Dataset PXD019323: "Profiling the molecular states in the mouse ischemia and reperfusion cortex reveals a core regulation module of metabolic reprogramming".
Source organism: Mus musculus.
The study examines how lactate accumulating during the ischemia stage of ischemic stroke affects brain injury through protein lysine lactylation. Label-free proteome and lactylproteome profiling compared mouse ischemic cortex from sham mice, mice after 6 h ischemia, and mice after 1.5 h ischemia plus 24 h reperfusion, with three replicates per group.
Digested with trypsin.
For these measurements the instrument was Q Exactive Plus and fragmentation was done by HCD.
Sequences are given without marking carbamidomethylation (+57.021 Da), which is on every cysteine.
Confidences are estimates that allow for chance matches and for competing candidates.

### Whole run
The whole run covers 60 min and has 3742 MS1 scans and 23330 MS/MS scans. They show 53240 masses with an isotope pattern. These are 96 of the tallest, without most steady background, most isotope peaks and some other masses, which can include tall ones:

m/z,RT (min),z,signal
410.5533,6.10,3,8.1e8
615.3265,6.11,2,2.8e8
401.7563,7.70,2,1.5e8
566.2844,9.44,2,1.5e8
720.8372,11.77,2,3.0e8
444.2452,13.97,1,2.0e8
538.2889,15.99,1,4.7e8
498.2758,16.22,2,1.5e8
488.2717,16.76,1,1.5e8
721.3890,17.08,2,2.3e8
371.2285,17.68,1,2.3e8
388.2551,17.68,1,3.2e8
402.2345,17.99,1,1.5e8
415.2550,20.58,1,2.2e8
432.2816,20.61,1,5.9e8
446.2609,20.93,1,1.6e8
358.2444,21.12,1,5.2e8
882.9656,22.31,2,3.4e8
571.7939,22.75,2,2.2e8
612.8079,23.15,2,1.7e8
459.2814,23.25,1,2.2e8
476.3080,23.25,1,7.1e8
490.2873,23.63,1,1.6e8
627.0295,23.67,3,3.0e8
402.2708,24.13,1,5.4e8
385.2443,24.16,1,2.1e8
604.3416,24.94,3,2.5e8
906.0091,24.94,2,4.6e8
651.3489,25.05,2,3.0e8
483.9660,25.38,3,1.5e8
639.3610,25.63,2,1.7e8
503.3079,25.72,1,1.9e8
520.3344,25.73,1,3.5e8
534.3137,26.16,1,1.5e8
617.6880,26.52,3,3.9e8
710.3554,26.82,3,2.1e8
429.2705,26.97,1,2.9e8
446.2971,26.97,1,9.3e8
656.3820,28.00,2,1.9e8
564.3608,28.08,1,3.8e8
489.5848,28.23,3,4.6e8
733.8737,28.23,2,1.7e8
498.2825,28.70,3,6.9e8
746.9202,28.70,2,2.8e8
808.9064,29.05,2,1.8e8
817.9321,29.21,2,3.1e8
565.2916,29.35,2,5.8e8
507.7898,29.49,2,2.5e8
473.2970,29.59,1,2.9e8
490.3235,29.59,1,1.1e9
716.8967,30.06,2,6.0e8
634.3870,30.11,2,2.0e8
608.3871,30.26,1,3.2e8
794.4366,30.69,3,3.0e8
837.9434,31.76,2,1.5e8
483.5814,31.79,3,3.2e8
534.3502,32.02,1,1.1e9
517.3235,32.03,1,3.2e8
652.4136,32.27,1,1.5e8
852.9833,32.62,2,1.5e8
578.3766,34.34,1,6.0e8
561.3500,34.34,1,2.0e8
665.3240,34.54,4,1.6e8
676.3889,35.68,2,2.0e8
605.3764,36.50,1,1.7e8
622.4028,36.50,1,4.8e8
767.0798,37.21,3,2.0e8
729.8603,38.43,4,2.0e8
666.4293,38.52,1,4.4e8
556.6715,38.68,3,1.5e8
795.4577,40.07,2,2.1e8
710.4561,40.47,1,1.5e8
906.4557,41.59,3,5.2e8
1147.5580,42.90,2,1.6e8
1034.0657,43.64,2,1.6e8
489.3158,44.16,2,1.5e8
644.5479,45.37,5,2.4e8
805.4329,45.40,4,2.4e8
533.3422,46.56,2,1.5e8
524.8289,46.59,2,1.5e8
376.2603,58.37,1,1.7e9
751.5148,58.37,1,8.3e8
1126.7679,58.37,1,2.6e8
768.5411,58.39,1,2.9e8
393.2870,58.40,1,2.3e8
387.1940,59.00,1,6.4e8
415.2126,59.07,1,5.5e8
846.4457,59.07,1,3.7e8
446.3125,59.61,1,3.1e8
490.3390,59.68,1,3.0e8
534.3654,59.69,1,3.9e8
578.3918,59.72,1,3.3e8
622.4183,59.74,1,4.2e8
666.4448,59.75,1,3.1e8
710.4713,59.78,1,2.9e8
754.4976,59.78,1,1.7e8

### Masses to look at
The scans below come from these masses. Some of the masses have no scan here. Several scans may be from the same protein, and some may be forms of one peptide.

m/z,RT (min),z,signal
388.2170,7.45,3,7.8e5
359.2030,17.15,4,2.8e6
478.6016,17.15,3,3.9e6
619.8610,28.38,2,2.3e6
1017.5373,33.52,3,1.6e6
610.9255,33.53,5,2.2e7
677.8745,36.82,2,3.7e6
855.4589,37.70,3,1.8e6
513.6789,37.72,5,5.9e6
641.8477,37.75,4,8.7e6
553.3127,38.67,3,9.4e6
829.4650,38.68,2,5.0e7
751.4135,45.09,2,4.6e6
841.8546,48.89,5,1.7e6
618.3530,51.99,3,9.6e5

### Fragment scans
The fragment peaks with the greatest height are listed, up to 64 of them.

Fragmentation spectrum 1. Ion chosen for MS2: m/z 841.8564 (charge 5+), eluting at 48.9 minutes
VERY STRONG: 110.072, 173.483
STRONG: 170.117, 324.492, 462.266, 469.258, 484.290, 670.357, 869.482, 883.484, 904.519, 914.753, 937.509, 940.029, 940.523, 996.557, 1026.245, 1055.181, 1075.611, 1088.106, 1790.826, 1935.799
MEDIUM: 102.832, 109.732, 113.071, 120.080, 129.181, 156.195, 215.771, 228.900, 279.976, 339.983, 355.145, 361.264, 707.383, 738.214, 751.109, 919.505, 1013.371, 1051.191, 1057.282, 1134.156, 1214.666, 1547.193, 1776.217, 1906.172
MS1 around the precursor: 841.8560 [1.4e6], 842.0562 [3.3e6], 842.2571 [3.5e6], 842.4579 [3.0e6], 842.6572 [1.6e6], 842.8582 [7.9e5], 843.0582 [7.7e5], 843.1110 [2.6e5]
Proposed sequence: LRVDPVNFK[+86.0368]LLSHCLLVTLASHHPADFTPAVHASLDK, 35%
Peak annotations:
- immonium H, 110.072
- immonium F, 120.080
- b8-H2O²⁺, 462.266
- y9²⁺, 469.258
- b4, 484.290
- y6, 670.357
- b14²⁺, 883.484
- y9-H2O, 919.505
- y9, 937.509
- b15²⁺, 940.029
- b15²⁺ M+1, 940.523
- b16²⁺, 996.557
- b18-NH3²⁺, 1088.106

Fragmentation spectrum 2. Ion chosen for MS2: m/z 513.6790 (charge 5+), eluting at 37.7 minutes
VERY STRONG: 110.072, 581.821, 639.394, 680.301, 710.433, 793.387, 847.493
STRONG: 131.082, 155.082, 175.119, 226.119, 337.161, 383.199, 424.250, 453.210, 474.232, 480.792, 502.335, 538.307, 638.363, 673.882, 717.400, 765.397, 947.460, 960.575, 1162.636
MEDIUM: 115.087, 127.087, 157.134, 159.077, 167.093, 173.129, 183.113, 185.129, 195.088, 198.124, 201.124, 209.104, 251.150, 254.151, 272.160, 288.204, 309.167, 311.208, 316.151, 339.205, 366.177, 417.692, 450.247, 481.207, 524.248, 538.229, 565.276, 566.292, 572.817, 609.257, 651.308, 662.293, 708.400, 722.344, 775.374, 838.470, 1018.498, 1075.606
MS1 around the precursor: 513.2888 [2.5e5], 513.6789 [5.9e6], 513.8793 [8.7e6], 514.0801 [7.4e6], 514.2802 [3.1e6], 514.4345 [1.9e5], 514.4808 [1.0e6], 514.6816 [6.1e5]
Proposed sequence: AAGHLDDLPGALSALSDLHAHK[+86.0368]LR, 90%
Peak annotations:
- immonium H, 110.072
- a2, 115.087
- int(PG-CO), 127.087
- int(SA-CO), 131.082
- int(PG), 155.082
- int(AL-CO), 157.134
- int(SA), 159.077
- int(GH-CO), 167.093
- int(LS-CO), 173.129
- y1, 175.119
- int(LS-H2O), 183.113
- int(AL), 185.129
- int(GH), 195.088
- int(LS), 201.124
- int(HA), 209.104
- int(PGA), 226.119
- int(HL), 251.150
- int(ALS-H2O), 254.151
- int(ALS), 272.160
- y2, 288.204
- a4, 309.167
- int(LSD), 316.151
- b4, 337.161
- int(LPGA), 339.205
- int(HLD), 366.177
- y6²⁺, 424.250
- b5, 450.247
- int(SDLH), 453.210
- b10²⁺, 474.232
- y7²⁺, 480.792
- int(HLDD), 481.207
- y3, 502.335
- y8²⁺, 538.307
- b6, 565.276
- b12²⁺, 566.292
- y9-H2O²⁺, 572.817
- y9²⁺, 581.821
- y10²⁺, 638.363
- y4, 639.394
- b7-H2O, 662.293
- y11²⁺, 673.882
- b7, 680.301
- y12-H2O²⁺, 708.400
- y5, 710.433
- y12²⁺, 717.400
- b8-H2O, 775.374
- b8, 793.387
- y6, 847.493
- b10, 947.460
- y7, 960.575
- b11, 1018.498
- y8, 1075.606
- y9, 1162.636

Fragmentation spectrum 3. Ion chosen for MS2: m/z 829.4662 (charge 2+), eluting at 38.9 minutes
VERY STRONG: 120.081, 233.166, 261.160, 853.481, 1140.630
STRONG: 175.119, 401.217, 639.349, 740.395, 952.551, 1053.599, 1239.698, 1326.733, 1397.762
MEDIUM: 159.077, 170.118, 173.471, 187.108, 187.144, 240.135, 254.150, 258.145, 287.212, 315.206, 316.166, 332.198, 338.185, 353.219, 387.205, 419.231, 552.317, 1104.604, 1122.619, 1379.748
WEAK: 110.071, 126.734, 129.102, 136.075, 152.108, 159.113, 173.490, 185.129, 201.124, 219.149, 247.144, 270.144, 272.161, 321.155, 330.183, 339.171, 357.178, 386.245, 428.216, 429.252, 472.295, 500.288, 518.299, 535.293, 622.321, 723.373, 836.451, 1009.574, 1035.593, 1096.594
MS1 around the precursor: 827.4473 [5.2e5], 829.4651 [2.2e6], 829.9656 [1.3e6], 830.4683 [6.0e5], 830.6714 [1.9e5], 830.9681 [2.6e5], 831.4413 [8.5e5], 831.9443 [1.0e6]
Proposed sequence: FLASVSTVLTSK[+86.0368]YR, 45% / FIASVSTVLTSK[+86.0368]YR, 45%
Mass alone cannot separate the I and L versions.
Peak annotations, taking the likeliest candidate:
- immonium F, 120.081
- immonium Y, 136.075
- int(AS), 159.077
- int(SV-CO), 159.113
- y1, 175.119
- int(LA), 185.129
- int(SV), 187.108
- int(TV), 201.124
- a2, 233.166
- int(ASV-H2O), 240.135
- int(LAS-H2O), 254.150
- int(ASV), 258.145
- b2, 261.160
- int(LAS), 272.161
- y2-NH3, 321.155
- b3, 332.198
- y2, 338.185
- b4-H2O, 401.217
- b4, 419.231
- b5-H2O, 500.288
- b5, 518.299
- y3-NH3, 535.293
- y3, 552.317
- y4-NH3, 622.321
- y4, 639.349
- y5-NH3, 723.373
- y5, 740.395
- y6-NH3, 836.451
- y6, 853.481
- y7, 952.551
- y8-H2O, 1035.593
- y8, 1053.599
- y9-H2O, 1122.619
- y9, 1140.630
- y10, 1239.698
- y11, 1326.733
- y12-H2O, 1379.748
- y12, 1397.762

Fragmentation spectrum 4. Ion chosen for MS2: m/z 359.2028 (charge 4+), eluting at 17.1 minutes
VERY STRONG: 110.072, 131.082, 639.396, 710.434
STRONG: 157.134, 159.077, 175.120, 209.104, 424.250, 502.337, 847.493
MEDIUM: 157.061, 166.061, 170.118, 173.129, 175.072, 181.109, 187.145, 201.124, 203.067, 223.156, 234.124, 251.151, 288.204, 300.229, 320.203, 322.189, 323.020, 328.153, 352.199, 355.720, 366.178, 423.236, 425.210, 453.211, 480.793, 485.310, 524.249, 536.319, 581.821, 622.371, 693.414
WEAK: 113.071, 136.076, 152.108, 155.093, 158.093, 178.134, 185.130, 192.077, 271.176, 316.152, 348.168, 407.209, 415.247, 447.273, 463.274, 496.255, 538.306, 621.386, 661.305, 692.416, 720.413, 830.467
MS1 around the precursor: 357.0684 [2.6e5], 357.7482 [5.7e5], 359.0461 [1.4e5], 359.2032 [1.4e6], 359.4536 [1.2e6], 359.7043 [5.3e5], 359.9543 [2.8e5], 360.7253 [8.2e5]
Compared with scan 2, the neutral mass is about 1130.58 Da lighter. Shared peaks include scan 2's y3, y4, y5, y6, y6²⁺, y7²⁺, y8²⁺ and y9²⁺.
Proposed sequence: SALSDLHAHK[+86.0368]LR, 90%
Peak annotations:
- immonium H, 110.072
- a2, 131.082
- int(AL-CO), 157.134
- y1-NH3, 158.093
- b2, 159.077
- int(LS-CO), 173.129
- int(SD-CO), 175.072
- y1, 175.120
- int(HA-CO), 181.109
- int(AL), 185.130
- int(LS), 201.124
- int(SD), 203.067
- int(HA), 209.104
- int(LH-CO), 223.156
- int(LH), 251.151
- y2-NH3, 271.176
- y2, 288.204
- int(LSD), 316.152
- y4²⁺, 320.203
- int(LHA), 322.189
- int(HK[+86.0368]), 352.199
- y5²⁺, 355.720
- int(DLH), 366.178
- int(AHK[+86.0368]), 423.236
- y6²⁺, 424.250
- int(SDLH), 453.211
- y7²⁺, 480.793
- y3-NH3, 485.310
- y3, 502.337
- int(AHK[+86.0368]L), 536.319
- y8²⁺, 538.306
- y9²⁺, 581.821
- y4-H2O, 621.386
- y4-NH3, 622.371
- y4, 639.396
- y5-NH3, 693.414
- y5, 710.434
- y6-NH3, 830.467
- y6, 847.493

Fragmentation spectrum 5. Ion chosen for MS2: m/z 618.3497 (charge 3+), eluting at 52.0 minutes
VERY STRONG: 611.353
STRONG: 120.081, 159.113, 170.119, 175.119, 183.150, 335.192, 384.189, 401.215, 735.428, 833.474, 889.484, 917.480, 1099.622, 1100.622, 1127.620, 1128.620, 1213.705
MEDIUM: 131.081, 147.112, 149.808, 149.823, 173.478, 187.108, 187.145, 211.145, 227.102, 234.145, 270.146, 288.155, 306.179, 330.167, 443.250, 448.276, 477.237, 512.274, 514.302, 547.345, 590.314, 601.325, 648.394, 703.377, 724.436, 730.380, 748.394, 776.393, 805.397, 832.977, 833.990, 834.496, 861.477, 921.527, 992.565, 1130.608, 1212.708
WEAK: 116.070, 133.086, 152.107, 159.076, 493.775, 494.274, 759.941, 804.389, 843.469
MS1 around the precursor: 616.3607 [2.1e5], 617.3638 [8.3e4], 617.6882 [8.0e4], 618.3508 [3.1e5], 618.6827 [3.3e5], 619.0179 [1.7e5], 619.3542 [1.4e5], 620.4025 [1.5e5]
Proposed sequence: ASLDK[+86.0368]FLASVSTVLTSK, 45% / ASLDK[+86.0368]FIASVSTVLTSK, 45%
Mass alone cannot separate the I and L versions.
Peak annotations, taking the likeliest candidate:
- immonium F, 120.081
- a2, 131.081
- y1, 147.112
- b2, 159.076
- y2, 234.145
- int(VST-H2O), 270.146
- int(VST), 288.155
- y3, 335.192
- int(LDK[+86.0368]), 443.250
- y4, 448.276
- int(DK[+86.0368]F), 477.237
- y5, 547.345
- b5, 601.325
- y6, 648.394
- b13²⁺, 703.377
- b6-H2O, 730.380
- y7, 735.428
- b6, 748.394
- a7, 833.474
- y8, 834.496
- b7-H2O, 843.469
- b7, 861.477
- y9, 921.527
- y10, 992.565

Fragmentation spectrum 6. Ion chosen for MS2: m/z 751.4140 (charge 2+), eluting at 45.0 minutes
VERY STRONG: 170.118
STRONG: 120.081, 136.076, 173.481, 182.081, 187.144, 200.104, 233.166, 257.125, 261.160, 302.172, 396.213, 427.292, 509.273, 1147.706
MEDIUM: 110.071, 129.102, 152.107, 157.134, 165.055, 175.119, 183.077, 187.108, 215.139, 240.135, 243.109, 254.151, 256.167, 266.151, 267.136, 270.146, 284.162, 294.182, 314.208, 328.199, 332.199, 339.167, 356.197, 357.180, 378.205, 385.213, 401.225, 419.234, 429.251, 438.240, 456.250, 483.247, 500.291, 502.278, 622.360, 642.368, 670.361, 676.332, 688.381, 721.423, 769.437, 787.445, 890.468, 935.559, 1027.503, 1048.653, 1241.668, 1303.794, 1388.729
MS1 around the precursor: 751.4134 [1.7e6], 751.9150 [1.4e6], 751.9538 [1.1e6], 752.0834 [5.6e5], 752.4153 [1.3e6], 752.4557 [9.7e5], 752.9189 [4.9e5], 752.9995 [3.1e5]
Proposed sequence: FLASVSTVLTSK[+86.0368]Y, 45% / FIASVSTVLTSK[+86.0368]Y, 45%
Mass alone cannot separate the I and L versions.
Peak annotations, taking the likeliest candidate:
- immonium F, 120.081
- immonium Y, 136.076
- y1, 182.081
- a2, 233.166
- b2, 261.160
- int(LTS-H2O), 284.162
- int(LTS), 302.172
- int(TVL), 314.208
- b3, 332.199
- y2-H2O, 378.205
- y2, 396.213
- b4-H2O, 401.225
- b4, 419.234
- y3, 483.247
- b5-H2O, 500.291
- b8-H2O, 787.445
- y11, 1241.668

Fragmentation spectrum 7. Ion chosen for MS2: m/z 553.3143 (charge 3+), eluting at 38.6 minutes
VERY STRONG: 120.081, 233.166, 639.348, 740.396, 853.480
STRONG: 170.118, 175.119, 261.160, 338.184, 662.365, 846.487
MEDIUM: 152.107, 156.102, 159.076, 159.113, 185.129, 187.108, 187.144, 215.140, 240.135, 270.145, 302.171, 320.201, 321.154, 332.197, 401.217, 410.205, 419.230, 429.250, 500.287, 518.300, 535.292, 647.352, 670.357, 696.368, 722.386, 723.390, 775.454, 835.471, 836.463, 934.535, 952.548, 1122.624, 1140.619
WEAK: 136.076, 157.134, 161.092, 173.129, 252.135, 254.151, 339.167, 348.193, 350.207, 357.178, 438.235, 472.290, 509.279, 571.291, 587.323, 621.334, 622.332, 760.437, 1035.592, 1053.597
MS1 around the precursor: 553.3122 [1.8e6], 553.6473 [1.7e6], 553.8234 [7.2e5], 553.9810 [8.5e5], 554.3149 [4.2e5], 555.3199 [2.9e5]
Proposed sequence: FLASVSTVLTSK[+86.0368]YR, 45% / FIASVSTVLTSK[+86.0368]YR, 45%
Mass alone cannot separate the I and L versions.
Peak annotations, taking the likeliest candidate:
- immonium F, 120.081
- immonium Y, 136.076
- int(LA-CO), 157.134
- int(AS), 159.076
- int(SV-CO), 159.113
- y1, 175.119
- int(LA), 185.129
- int(SV), 187.108
- int(LT-CO), 187.144
- int(LT), 215.140
- a2, 233.166
- b2, 261.160
- int(SK[+86.0368]), 302.171
- y2-NH3, 321.154
- b3, 332.197
- y2, 338.184
- b4-H2O, 401.217
- b4, 419.230
- b5-H2O, 500.287
- b5, 518.300
- y3-NH3, 535.292
- b6-H2O, 587.323
- y4-H2O, 621.334
- y4, 639.348
- y5-H2O, 722.386
- y5, 740.396
- y6-H2O, 835.471
- y6, 853.480
- y7-H2O, 934.535
- y7, 952.548
- y8-H2O, 1035.592
- y8, 1053.597
- y9-H2O, 1122.624
- y9, 1140.619

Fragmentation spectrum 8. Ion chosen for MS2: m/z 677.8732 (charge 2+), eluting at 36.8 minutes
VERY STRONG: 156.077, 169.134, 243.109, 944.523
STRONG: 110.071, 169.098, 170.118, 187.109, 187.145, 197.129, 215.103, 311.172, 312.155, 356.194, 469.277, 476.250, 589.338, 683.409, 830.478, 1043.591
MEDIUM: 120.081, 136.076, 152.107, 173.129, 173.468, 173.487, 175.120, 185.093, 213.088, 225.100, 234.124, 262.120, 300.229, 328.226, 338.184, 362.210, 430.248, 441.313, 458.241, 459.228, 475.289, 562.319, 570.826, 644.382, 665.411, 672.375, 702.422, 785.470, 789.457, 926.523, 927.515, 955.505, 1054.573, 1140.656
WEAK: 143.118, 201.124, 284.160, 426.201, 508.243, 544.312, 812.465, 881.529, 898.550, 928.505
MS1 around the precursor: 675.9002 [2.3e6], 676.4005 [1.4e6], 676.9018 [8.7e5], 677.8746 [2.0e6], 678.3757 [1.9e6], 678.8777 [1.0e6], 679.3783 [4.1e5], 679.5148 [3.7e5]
Proposed sequence: VDPVNFK[+86.0368]LLSH, 90%
Peak annotations:
- immonium H, 110.071
- immonium F, 120.081
- y1, 156.077
- int(PV-CO), 169.134
- int(LS-CO), 173.129
- int(DP-CO), 185.093
- a2, 187.109
- int(PV), 197.129
- int(LS), 201.124
- int(DP), 213.088
- b2, 215.103
- y2-H2O, 225.100
- int(NF-CO), 234.124
- y2, 243.109
- int(NF), 262.120
- a3, 284.160
- int(K[+86.0368]L-CO), 300.229
- int(PVN), 311.172
- b3, 312.155
- int(K[+86.0368]L), 328.226
- y3-H2O, 338.184
- y3, 356.194
- int(FK[+86.0368]), 362.210
- int(DPVN), 426.201
- int(PVNF), 458.241
- y4, 469.277
- int(FK[+86.0368]L), 475.289
- int(NFK[+86.0368]), 476.250
- b5-NH3, 508.243
- y9²⁺, 570.826
- int(NFK[+86.0368]L), 589.338
- int(PVNFK[+86.0368]), 672.375
- y5, 683.409
- y6-H2O, 812.465
- y6, 830.478
- y7, 944.523
- y8, 1043.591

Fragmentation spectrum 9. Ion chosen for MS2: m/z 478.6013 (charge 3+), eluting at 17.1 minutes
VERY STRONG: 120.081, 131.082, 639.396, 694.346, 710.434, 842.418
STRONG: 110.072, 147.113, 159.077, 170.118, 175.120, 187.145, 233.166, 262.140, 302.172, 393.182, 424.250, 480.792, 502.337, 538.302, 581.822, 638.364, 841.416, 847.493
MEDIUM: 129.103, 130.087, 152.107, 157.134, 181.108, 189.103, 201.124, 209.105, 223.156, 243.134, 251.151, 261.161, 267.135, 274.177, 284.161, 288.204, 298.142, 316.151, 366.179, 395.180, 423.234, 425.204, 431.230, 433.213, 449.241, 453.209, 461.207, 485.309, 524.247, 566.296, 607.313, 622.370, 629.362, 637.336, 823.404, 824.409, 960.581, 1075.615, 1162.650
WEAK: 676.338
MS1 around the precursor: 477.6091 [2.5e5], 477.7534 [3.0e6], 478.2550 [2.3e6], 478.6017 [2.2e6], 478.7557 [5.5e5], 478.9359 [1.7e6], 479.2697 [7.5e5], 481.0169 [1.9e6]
The same neutral mass as scan 4, at another charge and at about the same time. Recurring here: scan 4's y3, y4, y5, y6, y6²⁺, y7²⁺, y8²⁺ and y9²⁺.
Proposed sequence: SALSDLHAHK[+86.0368]LR, 90%
Peak annotations:
- immonium H, 110.072
- a2, 131.082
- b2, 159.077
- y1, 175.120
- int(HA-CO), 181.108
- int(LS), 201.124
- int(HA), 209.105
- int(LH-CO), 223.156
- int(LH), 251.151
- y2, 288.204
- int(LSD-H2O), 298.142
- int(LSD), 316.151
- int(DLH), 366.179
- int(AHK[+86.0368]), 423.234
- y6²⁺, 424.250
- int(SDLH), 453.209
- y7²⁺, 480.792
- y3-NH3, 485.309
- y3, 502.337
- y8²⁺, 538.302
- y9²⁺, 581.822
- y4-NH3, 622.370
- y10-H2O²⁺, 629.362
- y10²⁺, 638.364
- y4, 639.396
- y5, 710.434
- y6, 847.493
- y7, 960.581

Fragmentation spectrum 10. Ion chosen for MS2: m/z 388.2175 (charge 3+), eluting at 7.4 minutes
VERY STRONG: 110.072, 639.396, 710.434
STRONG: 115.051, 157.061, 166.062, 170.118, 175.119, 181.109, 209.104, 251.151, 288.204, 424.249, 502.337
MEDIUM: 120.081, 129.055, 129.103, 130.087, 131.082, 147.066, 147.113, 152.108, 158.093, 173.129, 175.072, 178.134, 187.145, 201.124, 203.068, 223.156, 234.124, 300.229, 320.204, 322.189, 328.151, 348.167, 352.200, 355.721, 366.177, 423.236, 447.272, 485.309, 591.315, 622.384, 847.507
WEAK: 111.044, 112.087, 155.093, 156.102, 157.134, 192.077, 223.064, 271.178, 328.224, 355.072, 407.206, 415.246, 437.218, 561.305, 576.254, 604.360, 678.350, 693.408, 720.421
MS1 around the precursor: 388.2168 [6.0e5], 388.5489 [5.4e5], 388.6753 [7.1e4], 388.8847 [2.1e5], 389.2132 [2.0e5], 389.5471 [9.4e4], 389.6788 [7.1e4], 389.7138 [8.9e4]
Compared with scan 9, this peptide measures about 271.15 Da lighter. Recurring here: that scan's y1, y2, y3, y4, y5 and y6²⁺.
Proposed sequence: SDLHAHK[+86.0368]LR, 90%
Peak annotations:
- immonium H, 110.072
- immonium R-NH3, 112.087
- y1-NH3, 158.093
- a2, 175.072
- y1, 175.119
- int(HA-CO), 181.109
- b2, 203.068
- int(HA), 209.104
- int(LH-CO), 223.156
- int(LH), 251.151
- y2-NH3, 271.178
- y2, 288.204
- int(K[+86.0368]L-CO), 300.229
- y4²⁺, 320.204
- int(LHA), 322.189
- int(K[+86.0368]L), 328.224
- int(HK[+86.0368]), 352.200
- y5²⁺, 355.721
- int(DLH), 366.177
- int(AHK[+86.0368]), 423.236
- y6²⁺, 424.249
- int(DLHA), 437.218
- y3-NH3, 485.309
- y3, 502.337
- y4, 639.396
- y5-NH3, 693.408
- y5, 710.434

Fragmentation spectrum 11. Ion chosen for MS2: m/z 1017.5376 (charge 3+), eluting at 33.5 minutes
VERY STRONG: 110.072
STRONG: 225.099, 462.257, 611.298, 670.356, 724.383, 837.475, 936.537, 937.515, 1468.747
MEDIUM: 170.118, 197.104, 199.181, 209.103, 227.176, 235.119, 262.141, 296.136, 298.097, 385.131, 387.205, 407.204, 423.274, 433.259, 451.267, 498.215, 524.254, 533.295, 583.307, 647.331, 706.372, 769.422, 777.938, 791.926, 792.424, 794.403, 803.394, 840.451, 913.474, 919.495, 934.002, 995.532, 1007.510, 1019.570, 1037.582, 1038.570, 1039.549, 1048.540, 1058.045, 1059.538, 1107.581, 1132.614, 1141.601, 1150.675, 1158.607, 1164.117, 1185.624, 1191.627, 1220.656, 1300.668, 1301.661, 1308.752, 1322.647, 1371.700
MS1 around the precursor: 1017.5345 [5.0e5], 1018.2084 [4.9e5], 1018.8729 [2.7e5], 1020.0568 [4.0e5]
Proposed sequence: LLSHCLLVTLASHHPADFTPAVHASLDK, 99%
Peak annotations:
- immonium H, 110.072
- int(SH-CO), 197.104
- a2, 199.181
- int(HA), 209.103
- int(SH), 225.099
- b2, 227.176
- int(HP), 235.119
- y2, 262.141
- int(ASH), 296.136
- int(HC), 298.097
- int(SHC), 385.131
- int(CLL), 387.205
- a4, 423.274
- b4-H2O, 433.259
- b4, 451.267
- y4, 462.257
- int(LSHC), 498.215
- y5, 533.295
- a5, 583.307
- b5, 611.298
- y6, 670.356
- b6-H2O, 706.372
- b6, 724.383
- y7, 769.422
- b14²⁺, 791.926
- b14²⁺ M+1, 792.424
- y15-H2O²⁺, 794.403
- y15²⁺, 803.394
- b7, 837.475
- y8, 840.451
- y9-H2O, 919.495
- b8, 936.537
- y9, 937.515
- y19²⁺, 1007.510
- b9-H2O, 1019.570
- b9, 1037.582
- y10, 1038.570
- b19-H2O²⁺, 1048.540
- y20²⁺, 1058.045
- y21²⁺, 1107.581
- b21²⁺, 1141.601
- b10, 1150.675
- y22²⁺, 1164.117
- y11, 1185.624
- y23²⁺, 1220.656
- y12, 1300.668
- y12 M+1, 1301.661
- b12, 1308.752
- y13, 1371.700
- y14, 1468.747

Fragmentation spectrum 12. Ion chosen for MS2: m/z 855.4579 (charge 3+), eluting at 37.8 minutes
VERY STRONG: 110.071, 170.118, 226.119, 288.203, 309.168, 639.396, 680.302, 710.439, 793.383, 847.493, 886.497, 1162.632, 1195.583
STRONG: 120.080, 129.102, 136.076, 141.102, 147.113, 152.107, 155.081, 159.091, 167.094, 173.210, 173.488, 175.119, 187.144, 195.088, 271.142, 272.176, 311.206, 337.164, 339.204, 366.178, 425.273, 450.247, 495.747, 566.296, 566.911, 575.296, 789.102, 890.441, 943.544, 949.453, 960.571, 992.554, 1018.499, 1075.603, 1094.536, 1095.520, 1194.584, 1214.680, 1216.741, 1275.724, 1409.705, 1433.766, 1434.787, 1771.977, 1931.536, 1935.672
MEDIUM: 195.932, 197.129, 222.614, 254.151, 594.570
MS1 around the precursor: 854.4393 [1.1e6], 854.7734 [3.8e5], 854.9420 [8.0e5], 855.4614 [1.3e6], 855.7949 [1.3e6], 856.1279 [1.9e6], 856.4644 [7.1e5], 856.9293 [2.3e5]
Same neutral mass as scan 2, at another charge and at about the same time. Recurring here: scan 2's y1, y2, y4, y5, y6, y7, y8 and y9.
Proposed sequence: AAGHLDDLPGALSALSDLHAHK[+86.0368]LR, 90%
Peak annotations:
- immonium H, 110.071
- int(PG), 155.081
- int(GH-CO), 167.094
- y1, 175.119
- int(GH), 195.088
- int(PGA), 226.119
- y2, 288.203
- a4, 309.168
- b4, 337.164
- int(LPGA), 339.204
- int(HLD), 366.178
- b5, 450.247
- b12²⁺, 566.296
- y4, 639.396
- b7, 680.302
- y5, 710.439
- b8, 793.383
- y6, 847.493
- y16²⁺, 886.497
- b9, 890.441
- y7-NH3, 943.544
- y7, 960.571
- b11, 1018.499
- y8, 1075.603
- y9, 1162.632
- y10, 1275.724
- y16, 1771.977

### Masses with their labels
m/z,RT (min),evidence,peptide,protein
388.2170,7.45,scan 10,SDLHAHK[+86.0368]LR,Hba (or a close relative)
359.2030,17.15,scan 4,SALSDLHAHK[+86.0368]LR,Hba (or a close relative)
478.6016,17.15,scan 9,SALSDLHAHK[+86.0368]LR,Hba (or a close relative)
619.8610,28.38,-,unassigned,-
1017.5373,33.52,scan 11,LLSHCLLVTLASHHPADFTPAVHASLDK,Hba (or a close relative)
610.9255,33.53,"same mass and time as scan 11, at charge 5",LLSHCLLVTLASHHPADFTPAVHASLDK,Hba (or a close relative)
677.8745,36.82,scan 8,VDPVNFK[+86.0368]LLSH,Hba (or a close relative)
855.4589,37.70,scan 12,AAGHLDDLPGALSALSDLHAHK[+86.0368]LR,Hba (or a close relative)
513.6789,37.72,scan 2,AAGHLDDLPGALSALSDLHAHK[+86.0368]LR,Hba (or a close relative)
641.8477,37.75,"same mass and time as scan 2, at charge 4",AAGHLDDLPGALSALSDLHAHK[+86.0368]LR,Hba (or a close relative)
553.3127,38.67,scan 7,FLASVSTVLTSK[+86.0368]YR (I or L uncertain),Hba (or a close relative)
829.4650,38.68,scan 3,FLASVSTVLTSK[+86.0368]YR (I or L uncertain),Hba (or a close relative)
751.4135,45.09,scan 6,FLASVSTVLTSK[+86.0368]Y (I or L uncertain),Hba (or a close relative)
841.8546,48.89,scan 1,LRVDPVNFK[+86.0368]LLSHCLLVTLASHHPADFTPAVHASLDK (only a guess),"Hba (or a close relative), if the peptide is right"
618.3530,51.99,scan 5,ASLDK[+86.0368]FLASVSTVLTSK (I or L uncertain),Hba (or a close relative)

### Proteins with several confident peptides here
- Scans 2, 3, 4, 5, 6, 7, 8, 9, 10, 11 and 12: 8 peptides of Hemoglobin subunit alpha (Hba, P01942). These scans cover residues 70-142 of its 142 residues. 1 of the peptides could also come from a close relative. Scan 1 may belong here too.